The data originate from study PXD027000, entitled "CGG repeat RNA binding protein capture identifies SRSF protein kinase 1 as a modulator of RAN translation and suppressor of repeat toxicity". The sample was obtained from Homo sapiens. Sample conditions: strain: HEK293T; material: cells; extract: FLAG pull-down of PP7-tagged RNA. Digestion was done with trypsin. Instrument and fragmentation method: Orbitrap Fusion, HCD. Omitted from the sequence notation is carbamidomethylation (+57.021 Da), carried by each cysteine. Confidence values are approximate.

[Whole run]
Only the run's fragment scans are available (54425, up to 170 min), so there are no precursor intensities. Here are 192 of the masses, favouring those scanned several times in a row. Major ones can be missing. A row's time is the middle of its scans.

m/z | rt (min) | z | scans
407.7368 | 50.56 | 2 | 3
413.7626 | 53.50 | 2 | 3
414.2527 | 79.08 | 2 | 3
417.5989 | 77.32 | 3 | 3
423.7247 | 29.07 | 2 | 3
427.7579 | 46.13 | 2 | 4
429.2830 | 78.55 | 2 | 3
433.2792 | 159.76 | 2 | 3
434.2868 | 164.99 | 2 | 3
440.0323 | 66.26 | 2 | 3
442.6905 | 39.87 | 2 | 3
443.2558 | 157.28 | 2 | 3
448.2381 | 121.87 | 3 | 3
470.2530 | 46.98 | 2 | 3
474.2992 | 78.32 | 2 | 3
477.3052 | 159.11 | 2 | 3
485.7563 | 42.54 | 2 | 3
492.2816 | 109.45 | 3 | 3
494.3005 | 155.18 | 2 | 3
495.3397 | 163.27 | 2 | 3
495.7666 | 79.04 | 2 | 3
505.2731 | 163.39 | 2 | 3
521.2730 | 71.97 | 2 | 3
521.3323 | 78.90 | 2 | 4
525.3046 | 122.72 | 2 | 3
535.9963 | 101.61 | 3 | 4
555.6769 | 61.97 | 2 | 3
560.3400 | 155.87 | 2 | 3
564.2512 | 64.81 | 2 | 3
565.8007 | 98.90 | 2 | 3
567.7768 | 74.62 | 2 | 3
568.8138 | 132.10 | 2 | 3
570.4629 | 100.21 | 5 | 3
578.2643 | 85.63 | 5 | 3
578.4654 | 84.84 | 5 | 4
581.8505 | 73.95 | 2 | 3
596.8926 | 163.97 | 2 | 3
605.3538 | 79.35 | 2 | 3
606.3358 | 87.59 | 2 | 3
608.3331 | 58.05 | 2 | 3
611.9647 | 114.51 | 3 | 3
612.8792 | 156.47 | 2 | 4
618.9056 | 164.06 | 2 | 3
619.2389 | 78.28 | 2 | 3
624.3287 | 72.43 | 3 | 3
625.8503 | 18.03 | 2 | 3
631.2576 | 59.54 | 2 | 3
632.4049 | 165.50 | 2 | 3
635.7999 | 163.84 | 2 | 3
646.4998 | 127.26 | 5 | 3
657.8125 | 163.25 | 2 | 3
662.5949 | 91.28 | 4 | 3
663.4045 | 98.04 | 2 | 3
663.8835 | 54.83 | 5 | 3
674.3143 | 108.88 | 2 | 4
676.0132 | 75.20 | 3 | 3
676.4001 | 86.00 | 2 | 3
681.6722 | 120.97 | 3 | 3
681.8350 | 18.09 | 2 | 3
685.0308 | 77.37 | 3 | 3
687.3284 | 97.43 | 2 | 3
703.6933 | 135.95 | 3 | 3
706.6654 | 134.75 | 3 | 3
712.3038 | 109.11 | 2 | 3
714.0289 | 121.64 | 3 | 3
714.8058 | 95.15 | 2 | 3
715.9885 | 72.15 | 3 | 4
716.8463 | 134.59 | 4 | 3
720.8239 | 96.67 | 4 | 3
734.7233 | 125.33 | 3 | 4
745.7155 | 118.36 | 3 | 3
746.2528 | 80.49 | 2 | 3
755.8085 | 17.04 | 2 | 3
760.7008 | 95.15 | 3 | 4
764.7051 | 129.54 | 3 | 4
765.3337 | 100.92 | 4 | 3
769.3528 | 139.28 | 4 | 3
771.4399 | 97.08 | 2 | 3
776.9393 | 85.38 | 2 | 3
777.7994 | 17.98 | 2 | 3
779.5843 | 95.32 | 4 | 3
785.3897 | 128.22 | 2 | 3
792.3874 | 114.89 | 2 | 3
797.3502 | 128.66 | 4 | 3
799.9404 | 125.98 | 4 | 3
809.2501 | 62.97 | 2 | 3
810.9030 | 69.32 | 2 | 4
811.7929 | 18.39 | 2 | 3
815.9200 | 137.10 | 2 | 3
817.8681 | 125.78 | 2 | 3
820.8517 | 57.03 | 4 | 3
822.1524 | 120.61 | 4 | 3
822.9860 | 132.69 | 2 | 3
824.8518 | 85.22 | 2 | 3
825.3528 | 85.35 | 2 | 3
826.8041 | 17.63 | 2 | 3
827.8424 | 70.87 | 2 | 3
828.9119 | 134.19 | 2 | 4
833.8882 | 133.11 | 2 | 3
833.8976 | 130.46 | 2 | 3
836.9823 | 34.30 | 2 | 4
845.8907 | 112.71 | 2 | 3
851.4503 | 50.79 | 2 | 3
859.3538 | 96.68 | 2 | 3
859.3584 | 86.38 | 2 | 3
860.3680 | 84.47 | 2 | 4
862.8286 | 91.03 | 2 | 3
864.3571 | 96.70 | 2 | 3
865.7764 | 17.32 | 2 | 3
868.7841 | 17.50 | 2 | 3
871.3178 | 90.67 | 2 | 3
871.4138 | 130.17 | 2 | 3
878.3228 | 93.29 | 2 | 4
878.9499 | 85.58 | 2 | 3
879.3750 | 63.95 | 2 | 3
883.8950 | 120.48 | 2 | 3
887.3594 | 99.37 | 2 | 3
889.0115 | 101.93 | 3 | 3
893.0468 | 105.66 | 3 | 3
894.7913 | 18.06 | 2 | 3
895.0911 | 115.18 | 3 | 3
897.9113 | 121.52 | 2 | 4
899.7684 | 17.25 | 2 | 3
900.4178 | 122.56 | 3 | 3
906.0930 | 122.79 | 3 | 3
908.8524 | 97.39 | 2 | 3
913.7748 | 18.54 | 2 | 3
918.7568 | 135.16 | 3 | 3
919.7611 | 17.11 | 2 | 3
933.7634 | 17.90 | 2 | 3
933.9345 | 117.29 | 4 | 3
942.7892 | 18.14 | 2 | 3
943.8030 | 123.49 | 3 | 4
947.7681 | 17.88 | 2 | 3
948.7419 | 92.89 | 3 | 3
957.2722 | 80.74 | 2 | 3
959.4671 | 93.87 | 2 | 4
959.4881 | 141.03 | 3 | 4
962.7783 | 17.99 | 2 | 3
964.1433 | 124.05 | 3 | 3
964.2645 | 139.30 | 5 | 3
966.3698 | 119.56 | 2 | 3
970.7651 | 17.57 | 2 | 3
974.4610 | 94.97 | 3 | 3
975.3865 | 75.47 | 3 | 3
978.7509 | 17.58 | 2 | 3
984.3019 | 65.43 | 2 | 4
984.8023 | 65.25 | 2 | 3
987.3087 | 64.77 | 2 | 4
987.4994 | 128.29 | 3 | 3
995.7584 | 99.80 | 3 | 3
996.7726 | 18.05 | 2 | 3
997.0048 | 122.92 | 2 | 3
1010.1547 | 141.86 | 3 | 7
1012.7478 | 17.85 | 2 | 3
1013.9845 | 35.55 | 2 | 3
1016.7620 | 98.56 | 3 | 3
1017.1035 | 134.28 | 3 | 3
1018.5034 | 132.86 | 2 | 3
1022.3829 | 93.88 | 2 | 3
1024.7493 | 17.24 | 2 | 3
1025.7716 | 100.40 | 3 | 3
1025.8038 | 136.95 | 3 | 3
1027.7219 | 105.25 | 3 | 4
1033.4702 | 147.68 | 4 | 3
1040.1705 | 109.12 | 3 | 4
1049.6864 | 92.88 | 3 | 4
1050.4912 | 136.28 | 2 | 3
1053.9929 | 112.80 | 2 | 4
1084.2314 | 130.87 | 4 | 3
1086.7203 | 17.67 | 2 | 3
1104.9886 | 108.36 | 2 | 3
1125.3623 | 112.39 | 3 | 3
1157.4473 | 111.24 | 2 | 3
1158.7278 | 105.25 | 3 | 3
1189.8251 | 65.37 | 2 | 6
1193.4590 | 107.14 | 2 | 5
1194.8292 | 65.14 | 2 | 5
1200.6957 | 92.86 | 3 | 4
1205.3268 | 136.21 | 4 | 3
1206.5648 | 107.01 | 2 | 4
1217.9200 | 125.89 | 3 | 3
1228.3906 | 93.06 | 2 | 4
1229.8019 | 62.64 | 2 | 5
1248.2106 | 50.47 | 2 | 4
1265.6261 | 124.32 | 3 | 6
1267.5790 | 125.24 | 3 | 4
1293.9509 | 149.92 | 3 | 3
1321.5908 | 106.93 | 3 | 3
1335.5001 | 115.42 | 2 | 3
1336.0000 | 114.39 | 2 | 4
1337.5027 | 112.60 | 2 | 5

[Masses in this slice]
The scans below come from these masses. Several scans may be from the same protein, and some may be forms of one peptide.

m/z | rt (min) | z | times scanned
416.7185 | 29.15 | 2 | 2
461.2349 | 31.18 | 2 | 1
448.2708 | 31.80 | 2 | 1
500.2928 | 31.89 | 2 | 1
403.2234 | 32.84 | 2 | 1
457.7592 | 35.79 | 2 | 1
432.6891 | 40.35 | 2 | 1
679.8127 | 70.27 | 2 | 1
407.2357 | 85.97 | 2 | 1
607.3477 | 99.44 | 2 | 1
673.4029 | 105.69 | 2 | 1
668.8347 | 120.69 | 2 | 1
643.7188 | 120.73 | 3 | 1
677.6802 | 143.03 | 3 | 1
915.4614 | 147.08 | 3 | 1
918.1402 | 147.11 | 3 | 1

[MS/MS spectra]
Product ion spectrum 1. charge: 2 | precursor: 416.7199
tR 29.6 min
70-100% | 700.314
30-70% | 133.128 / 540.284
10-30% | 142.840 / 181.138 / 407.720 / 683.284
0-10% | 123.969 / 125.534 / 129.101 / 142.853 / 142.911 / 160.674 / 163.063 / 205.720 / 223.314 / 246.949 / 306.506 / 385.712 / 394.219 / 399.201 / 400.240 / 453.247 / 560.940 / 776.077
Proposed peptide: K[Label:2H(4)]CSASNR[Label:13C(6)]
Conf.: almost certain, 99%
Runners-up: none found
Fragment ions: y1+ at 181.14, y4+ at 453.25, y5+ at 540.28, y6+ at 700.31, y6-NH3+ at 683.28, precursor-H2O++ at 407.72

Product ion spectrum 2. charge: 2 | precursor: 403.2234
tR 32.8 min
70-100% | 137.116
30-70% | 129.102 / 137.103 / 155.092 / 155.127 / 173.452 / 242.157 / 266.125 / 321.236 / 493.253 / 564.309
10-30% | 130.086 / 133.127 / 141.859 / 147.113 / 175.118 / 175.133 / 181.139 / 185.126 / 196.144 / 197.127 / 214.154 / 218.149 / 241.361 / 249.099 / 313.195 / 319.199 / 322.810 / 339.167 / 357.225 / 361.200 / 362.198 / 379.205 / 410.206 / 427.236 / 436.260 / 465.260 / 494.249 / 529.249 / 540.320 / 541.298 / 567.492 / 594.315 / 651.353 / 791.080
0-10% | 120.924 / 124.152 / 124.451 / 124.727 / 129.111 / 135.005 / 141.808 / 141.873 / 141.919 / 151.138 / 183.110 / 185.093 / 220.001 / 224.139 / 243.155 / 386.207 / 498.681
Proposed peptide: HQLNASK[Label:13C(6)15N(2)]
Conf.: almost certain, 99%
Runners-up: none found
Fragment ions: y1+ at 155.13, y2+ at 242.16, y3+ at 313.20, y4+ at 427.24, y5+ at 540.32, b2+ at 266.13, b3+ at 379.21, b4+ at 493.25, y1-H2O+ at 137.12, y4-NH3+ at 410.21, y6-NH3+ at 651.35, b2-NH3+ at 249.10, b3-H2O+ at 361.20

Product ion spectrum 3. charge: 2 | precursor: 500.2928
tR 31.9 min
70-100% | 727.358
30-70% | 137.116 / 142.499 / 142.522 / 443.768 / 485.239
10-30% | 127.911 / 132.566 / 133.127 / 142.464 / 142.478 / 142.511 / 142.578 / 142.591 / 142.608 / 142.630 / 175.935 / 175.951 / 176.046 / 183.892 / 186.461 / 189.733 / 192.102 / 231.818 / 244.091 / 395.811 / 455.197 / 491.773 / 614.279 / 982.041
Proposed peptide: K[Label:13C(6)15N(2)]K[Label:13C(6)15N(2)]LEGGGER[Label:13C(6)15N(4)]
Conf.: more likely than not, 80%
Runners-up: none found
Fragment ions: y5+ at 485.24, y6+ at 614.28, y7+ at 727.36, precursor-NH3++ at 491.77, int. EGG at 244.09

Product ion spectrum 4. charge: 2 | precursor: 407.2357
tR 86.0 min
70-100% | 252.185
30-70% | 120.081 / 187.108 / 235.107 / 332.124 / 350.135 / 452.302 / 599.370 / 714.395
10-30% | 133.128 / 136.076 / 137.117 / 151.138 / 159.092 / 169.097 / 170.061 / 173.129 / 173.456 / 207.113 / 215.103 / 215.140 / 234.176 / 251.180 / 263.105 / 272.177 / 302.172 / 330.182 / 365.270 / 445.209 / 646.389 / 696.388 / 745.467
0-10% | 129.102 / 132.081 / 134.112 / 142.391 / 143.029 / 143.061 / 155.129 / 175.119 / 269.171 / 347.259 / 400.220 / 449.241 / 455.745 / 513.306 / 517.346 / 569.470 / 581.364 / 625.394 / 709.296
Proposed peptide: VDFSITK[Label:2H(4)]
Conf.: almost certain, 99%
Runners-up: none found
Fragment ions: y1+ at 151.14, y2+ at 252.19, y3+ at 365.27, y4+ at 452.30, y5+ at 599.37, y6+ at 714.40, b2+ at 215.10, y1-H2O+ at 133.13, y1-NH3+ at 134.11, y2-H2O+ at 234.18, y3-H2O+ at 347.26, y5-H2O+ at 581.36, y6-H2O+ at 696.39, a2+ at 187.11, int. FS-CO at 207.11, int. IT at 215.14, int. FS at 235.11, int. DF at 263.11, int. SIT at 302.17, int. DFS-H2O at 332.12, int. DFS at 350.14, int. FSIT at 449.24, Imm-F at 120.08

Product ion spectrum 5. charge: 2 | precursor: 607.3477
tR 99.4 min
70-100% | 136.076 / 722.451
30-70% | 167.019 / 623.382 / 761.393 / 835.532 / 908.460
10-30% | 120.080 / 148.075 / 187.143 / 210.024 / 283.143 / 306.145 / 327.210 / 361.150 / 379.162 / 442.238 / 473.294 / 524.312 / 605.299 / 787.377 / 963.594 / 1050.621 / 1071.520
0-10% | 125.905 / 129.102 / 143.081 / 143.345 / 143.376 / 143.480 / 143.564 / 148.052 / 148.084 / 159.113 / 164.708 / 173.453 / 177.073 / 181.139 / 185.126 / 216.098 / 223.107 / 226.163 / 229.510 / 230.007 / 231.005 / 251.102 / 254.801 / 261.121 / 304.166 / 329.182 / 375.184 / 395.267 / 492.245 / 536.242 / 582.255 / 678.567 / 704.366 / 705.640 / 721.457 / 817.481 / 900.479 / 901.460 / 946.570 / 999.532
Proposed peptide: YSQLVVETIR[Label:13C(6)]
Conf.: almost certain, 99%
Runners-up: none found
Fragment ions: y1+ at 181.14, y3+ at 395.27, y4+ at 524.31, y5+ at 623.38, y6+ at 722.45, y7+ at 835.53, y8+ at 963.59, y9+ at 1050.62, b2+ at 251.10, b3+ at 379.16, b4+ at 492.25, y8-NH3+ at 946.57, y8-H2O++ at 473.29, b3-H2O+ at 361.15, a2+ at 223.11, int. SQ at 216.10, int. SQL at 329.18, Imm-Y at 136.08

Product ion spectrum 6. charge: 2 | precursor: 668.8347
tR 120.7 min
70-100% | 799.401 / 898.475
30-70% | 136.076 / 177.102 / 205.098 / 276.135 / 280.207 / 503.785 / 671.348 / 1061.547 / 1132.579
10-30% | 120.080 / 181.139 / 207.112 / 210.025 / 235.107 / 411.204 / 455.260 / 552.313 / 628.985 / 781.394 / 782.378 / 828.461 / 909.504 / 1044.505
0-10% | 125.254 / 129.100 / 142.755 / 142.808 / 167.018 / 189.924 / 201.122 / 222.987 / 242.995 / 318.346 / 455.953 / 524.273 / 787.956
Proposed peptide: GFAYVQFEDVR[Label:13C(6)]
Conf.: almost certain, 99%
Runners-up: none found
Fragment ions: y1+ at 181.14, y2+ at 280.21, y4+ at 524.27, y5+ at 671.35, y6+ at 799.40, y7+ at 898.48, y8+ at 1061.55, y9+ at 1132.58, b2+ at 205.10, b3+ at 276.14, y6-H2O+ at 781.39, y6-NH3+ at 782.38, y8-NH3+ at 1044.51, a2+ at 177.10, int. AY-CO at 207.11, int. AY at 235.11, Imm-F at 120.08, Imm-Y at 136.08

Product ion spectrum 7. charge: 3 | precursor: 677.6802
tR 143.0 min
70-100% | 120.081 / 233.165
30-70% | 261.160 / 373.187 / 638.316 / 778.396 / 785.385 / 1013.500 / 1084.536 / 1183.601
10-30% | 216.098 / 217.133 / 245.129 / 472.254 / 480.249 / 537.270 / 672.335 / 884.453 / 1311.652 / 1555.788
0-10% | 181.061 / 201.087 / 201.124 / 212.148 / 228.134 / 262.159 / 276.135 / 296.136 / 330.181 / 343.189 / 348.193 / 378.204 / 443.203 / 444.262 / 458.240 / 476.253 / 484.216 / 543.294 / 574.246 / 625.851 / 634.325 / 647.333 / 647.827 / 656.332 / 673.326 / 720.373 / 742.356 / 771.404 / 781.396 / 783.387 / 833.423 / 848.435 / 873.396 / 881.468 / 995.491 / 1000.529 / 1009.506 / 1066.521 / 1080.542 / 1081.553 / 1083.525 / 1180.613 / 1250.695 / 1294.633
Proposed peptide: FLSQPFQVAEVFTGHMGK[Label:13C(6)15N(2)]
Conf.: almost certain, 99%
Runners-up: none found
Fragment ions: y2+ at 212.15, y3+ at 343.19, y4+ at 480.25, y5+ at 537.27, y6+ at 638.32, y7+ at 785.39, y8+ at 884.45, y9+ at 1013.50, y10+ at 1084.54, y11+ at 1183.60, y12+ at 1311.65, y12++ at 656.33, y14+ at 1555.79, y14++ at 778.40, b2+ at 261.16, b3+ at 348.19, b4+ at 476.25, b6+ at 720.37, b7+ at 848.44, y9-H2O+ at 995.49, y10-H2O+ at 1066.52, y12-NH3+ at 1294.63, y12-H2O++ at 647.33, y12-NH3++ at 647.83, y15-H2O++ at 833.42, b3-H2O+ at 330.18, b4-H2O+ at 458.24, b9-H2O+ at 1000.53, a2+ at 233.17, int. AE at 201.09, int. LS at 201.12, int. SQ at 216.10, int. PF-CO at 217.13, int. QV at 228.13, int. PF at 245.13, int. FQ at 276.14, int. TGH at 296.14, int. QPF at 373.19, int. FTGH at 443.20, int. PFQV at 472.25, int. PFQVA at 543.29, int. PFQVAE at 672.34, Imm-F at 120.08

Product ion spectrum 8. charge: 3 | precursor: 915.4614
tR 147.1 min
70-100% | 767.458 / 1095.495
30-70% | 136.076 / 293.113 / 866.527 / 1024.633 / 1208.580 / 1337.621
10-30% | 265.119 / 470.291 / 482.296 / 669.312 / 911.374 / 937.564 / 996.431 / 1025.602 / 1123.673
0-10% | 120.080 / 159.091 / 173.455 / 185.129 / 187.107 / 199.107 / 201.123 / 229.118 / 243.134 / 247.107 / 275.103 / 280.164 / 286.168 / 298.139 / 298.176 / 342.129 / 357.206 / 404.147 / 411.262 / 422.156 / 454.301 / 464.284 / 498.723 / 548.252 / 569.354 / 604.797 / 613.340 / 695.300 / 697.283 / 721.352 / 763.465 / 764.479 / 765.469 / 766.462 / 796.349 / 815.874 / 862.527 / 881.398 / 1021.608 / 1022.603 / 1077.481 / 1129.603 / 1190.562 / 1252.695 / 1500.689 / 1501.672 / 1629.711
Proposed peptide: VDIDDHTDLAIEYEVSAVPTVLAMK
Conf.: highly likely, 90%
Runners-up: none found
Fragment ions: b6+ at 695.30, b7+ at 796.35, b8+ at 911.37, b10+ at 1095.50, b10++ at 548.25, b11+ at 1208.58, b11++ at 604.80, b12+ at 1337.62, b12++ at 669.31, b13+ at 1500.69, b10-H2O+ at 1077.48, b11-H2O+ at 1190.56, a2+ at 187.11, int. VPT-H2O at 280.16, int. VPT at 298.18, int. EYE-H2O at 404.15, int. PTVL at 411.26, int. EYE at 422.16, int. PTVLA at 482.30, int. PTVLAM at 613.34, Imm-Y at 136.08

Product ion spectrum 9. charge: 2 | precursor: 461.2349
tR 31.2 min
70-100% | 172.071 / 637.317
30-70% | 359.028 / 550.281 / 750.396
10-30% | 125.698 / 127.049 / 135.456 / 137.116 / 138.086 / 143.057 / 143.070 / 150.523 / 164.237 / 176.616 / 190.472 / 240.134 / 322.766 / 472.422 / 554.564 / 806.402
Proposed peptide: GNLSGNSHK[Label:13C(6)15N(2)]
Conf.: more likely than not, 80%
Runners-up: none found
Fragment ions: y5+ at 550.28, y6+ at 637.32, y7+ at 750.40, b2+ at 172.07, y1-H2O+ at 137.12

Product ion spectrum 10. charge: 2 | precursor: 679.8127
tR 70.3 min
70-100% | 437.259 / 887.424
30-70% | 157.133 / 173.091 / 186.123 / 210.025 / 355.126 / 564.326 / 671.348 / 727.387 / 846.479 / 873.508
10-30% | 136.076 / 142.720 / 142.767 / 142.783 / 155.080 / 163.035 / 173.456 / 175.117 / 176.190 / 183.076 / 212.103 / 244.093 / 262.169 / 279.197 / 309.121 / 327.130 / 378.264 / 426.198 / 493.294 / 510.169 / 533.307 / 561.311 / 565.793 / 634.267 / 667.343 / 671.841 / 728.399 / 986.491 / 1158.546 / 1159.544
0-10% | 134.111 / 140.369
Proposed peptide: EAGDVCYADVQK[Label:2H(4)]
Conf.: almost certain, 99%
Runners-up: none found
Fragment ions: y2+ at 279.20, y3+ at 378.26, y4+ at 493.29, y5+ at 564.33, y6+ at 727.39, y7+ at 887.42, y8+ at 986.49, y10+ at 1158.55, y1-NH3+ at 134.11, y2-NH3+ at 262.17, b2-H2O+ at 183.08, b4-H2O+ at 355.13, a2+ at 173.09, int. AGD at 244.09, int. CYAD at 510.17, Imm-Y at 136.08

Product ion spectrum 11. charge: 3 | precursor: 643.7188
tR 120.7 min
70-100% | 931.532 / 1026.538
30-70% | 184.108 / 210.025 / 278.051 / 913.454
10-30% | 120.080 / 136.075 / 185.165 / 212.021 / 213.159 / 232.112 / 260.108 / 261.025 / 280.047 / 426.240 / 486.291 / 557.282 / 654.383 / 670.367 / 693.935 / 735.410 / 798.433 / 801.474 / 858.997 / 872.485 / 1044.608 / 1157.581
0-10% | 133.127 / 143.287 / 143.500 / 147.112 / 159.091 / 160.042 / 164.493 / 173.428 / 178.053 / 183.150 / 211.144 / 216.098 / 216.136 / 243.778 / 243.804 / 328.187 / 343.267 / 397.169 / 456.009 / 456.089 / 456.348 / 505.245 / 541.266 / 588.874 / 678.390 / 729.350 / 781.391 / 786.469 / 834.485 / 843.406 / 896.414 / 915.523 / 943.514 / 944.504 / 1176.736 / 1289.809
Proposed peptide: VLDSGAPIK[Label:2H(4)]IPVGPETLGR[Label:13C(6)]
Conf.: almost certain, 99%
Runners-up: none found
Fragment ions: y6+ at 678.39, y7+ at 735.41, y8+ at 834.49, y9+ at 931.53, y10+ at 1044.61, y11+ at 1176.74, y11++ at 588.87, y12+ at 1289.81, y13++ at 693.94, y16++ at 801.47, y17++ at 859.00, y18++ at 915.52, b2+ at 213.16, b3+ at 328.19, a2+ at 185.17, int. SGA at 216.10, int. PIK[Label:2H(4)] at 343.27, int. PIK[Label:2H(4)]I at 456.35

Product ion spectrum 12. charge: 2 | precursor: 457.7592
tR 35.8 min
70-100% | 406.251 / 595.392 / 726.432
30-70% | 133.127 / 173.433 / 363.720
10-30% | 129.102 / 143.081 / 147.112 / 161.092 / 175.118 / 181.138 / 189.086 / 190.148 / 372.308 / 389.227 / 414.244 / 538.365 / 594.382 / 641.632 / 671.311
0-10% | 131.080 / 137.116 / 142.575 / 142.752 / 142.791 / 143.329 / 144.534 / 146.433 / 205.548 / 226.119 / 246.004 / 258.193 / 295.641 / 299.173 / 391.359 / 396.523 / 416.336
Proposed peptide: STMGK[Label:2H(4)]PQR[Label:13C(6)]
Conf.: almost certain, 99%
Runners-up: none found
Fragment ions: y1+ at 181.14, y3+ at 406.25, y4+ at 538.37, y5+ at 595.39, y6+ at 726.43, y6++ at 363.72, y7++ at 414.24, b2+ at 189.09, y3-NH3+ at 389.23, a2+ at 161.09, int. GK[Label:2H(4)] at 190.15, int. PQ at 226.12

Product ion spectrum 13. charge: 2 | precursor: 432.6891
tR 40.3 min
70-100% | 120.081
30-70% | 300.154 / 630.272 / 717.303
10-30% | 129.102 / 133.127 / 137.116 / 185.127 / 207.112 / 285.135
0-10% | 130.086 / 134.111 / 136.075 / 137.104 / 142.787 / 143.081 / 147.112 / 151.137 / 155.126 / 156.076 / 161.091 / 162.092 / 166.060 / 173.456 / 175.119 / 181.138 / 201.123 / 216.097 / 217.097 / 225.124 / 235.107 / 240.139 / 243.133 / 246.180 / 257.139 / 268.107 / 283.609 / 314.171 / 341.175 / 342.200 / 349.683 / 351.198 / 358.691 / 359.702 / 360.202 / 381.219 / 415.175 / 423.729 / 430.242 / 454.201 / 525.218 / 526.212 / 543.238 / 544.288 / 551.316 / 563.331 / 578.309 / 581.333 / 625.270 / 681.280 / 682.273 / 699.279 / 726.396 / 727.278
Proposed peptide: FSSQDDR[Label:13C(6)15N(4)]
Conf.: almost certain, 99%
Runners-up: none found
Fragment ions: y1+ at 185.13, y2+ at 300.15, y4+ at 543.24, y5+ at 630.27, y6+ at 717.30, b2+ at 235.11, y4-NH3+ at 526.21, b2-H2O+ at 217.10, a2+ at 207.11, int. SQ at 216.10, Imm-F at 120.08

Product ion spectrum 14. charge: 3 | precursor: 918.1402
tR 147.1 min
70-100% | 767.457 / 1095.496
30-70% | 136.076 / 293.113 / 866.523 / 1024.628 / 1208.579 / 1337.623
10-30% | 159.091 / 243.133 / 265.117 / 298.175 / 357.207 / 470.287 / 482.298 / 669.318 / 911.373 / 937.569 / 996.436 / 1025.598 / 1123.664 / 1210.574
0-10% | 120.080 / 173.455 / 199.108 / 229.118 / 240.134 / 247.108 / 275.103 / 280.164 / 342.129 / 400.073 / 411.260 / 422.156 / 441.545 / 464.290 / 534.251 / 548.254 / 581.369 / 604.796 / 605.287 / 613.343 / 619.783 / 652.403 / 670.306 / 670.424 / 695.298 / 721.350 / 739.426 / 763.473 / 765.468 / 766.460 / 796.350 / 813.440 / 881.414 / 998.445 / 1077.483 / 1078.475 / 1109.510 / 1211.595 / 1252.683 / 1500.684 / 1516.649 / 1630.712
Against scan 8, this peptide measures about 8.04 Da heavier. The peaks in common include that scan's b8+, b10+, b10++, b11+, b11++, b12+, b12++ and b13+.
Proposed peptide: VDIDDHTDLAIEYEVSAVPTVLAMK[Label:13C(6)15N(2)]
Conf.: highly likely, 90%
Runners-up: none found
Fragment ions: y3+ at 357.21, y4+ at 470.29, y7+ at 767.46, y8+ at 866.52, y9+ at 937.57, y11+ at 1123.66, y12+ at 1252.68, b6+ at 695.30, b7+ at 796.35, b8+ at 911.37, b10+ at 1095.50, b10++ at 548.25, b11+ at 1208.58, b11++ at 604.80, b12+ at 1337.62, b12++ at 669.32, b13+ at 1500.68, y6-H2O+ at 652.40, b10-H2O+ at 1077.48, int. PT at 199.11, int. DI at 229.12, int. IE at 243.13, int. EY-CO at 265.12, int. EY-H2O at 275.10, int. VPT-H2O at 280.16, int. EY at 293.11, int. VPT at 298.18, int. PTVL at 411.26, int. EYE at 422.16, int. PTVLA at 482.30, Imm-Y at 136.08

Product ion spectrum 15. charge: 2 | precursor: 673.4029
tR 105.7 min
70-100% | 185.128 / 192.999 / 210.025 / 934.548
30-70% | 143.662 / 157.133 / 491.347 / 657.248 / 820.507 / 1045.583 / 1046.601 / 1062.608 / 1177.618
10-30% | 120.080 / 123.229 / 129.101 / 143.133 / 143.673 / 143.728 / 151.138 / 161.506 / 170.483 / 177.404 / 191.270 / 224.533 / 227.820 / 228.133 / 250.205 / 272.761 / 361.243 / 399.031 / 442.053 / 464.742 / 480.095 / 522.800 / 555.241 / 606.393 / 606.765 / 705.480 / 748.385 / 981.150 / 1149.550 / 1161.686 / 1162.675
Proposed peptide: ALVQNDTLLQVK[Label:2H(4)]
Conf.: almost certain, 99%
Runners-up: none found
Fragment ions: y1+ at 151.14, y2+ at 250.21, y4+ at 491.35, y6+ at 705.48, y7+ at 820.51, y8+ at 934.55, y9+ at 1062.61, y10+ at 1161.69, b2+ at 185.13, y9-NH3+ at 1045.58, y9-H2O++ at 522.80, a2+ at 157.13, int. VQ at 228.13

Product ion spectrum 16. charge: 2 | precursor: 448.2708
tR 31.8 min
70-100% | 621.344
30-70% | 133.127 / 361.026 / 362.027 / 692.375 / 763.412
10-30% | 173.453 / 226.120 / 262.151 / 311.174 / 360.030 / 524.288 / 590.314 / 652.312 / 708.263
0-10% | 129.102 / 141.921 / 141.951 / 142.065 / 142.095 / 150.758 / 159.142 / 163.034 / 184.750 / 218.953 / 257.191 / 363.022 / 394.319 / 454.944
Proposed peptide: K[Label:2H(4)]AAPGAAGSR[Label:13C(6)]
Conf.: highly likely, 90%
Runners-up: none found
Fragment ions: y6+ at 524.29, y7+ at 621.34, y7++ at 311.17, y8+ at 692.38, y9+ at 763.41, b3-H2O+ at 257.19, int. APG at 226.12

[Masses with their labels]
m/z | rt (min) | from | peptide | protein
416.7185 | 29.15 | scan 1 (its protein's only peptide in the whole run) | K[Label:2H(4)]CSASNR[Label:13C(6)] | RPS21 (rests on one peptide)
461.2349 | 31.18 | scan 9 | GNLSGNSHK[Label:13C(6)15N(2)] (uncertain) | PNISR, if the peptide is right
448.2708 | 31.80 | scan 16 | K[Label:2H(4)]AAPGAAGSR[Label:13C(6)] | H1-10
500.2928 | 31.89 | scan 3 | K[Label:13C(6)15N(2)]K[Label:13C(6)15N(2)]LEGGGER[Label:13C(6)15N(4)] (uncertain) | H1-10, if the peptide is right
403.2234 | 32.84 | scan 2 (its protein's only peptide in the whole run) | HQLNASK[Label:13C(6)15N(2)] | GPATCH1 (rests on one peptide)
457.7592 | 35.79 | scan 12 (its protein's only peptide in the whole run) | STMGK[Label:2H(4)]PQR[Label:13C(6)] | RPL10A (rests on one peptide)
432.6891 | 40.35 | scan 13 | FSSQDDR[Label:13C(6)15N(4)] | PNISR
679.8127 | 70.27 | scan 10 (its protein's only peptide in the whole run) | EAGDVCYADVQK[Label:2H(4)] | SRSF9 (rests on one peptide)
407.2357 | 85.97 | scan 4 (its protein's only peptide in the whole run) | VDFSITK[Label:2H(4)] | TRA2B (rests on one peptide)
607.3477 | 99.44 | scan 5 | YSQLVVETIR[Label:13C(6)] | H1-10
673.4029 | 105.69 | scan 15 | ALVQNDTLLQVK[Label:2H(4)] | H1-10
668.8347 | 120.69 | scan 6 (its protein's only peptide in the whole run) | GFAYVQFEDVR[Label:13C(6)] | SRSF10 (or a close relative) (rests on one peptide)
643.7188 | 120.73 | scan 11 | VLDSGAPIK[Label:2H(4)]IPVGPETLGR[Label:13C(6)] | ATP5F1B
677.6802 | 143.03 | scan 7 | FLSQPFQVAEVFTGHMGK[Label:13C(6)15N(2)] | ATP5F1B
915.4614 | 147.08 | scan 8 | VDIDDHTDLAIEYEVSAVPTVLAMK | TXN2
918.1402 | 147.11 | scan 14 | VDIDDHTDLAIEYEVSAVPTVLAMK[Label:13C(6)15N(2)] | TXN2

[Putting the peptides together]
- Scans 5, 15 and 16: 3 peptides of Histone H1.10 (H1-10, Q92522). These scans cover residues 48-57, 95-106 and 146-155 of its 213 residues. Scan 3 may belong here too.
- Scans 7 and 11: 2 peptides of ATP synthase F(1) complex subunit beta, mitochondrial (ATP5F1B, P06576). These scans cover residues 125-143 and 463-480 of its 529 residues.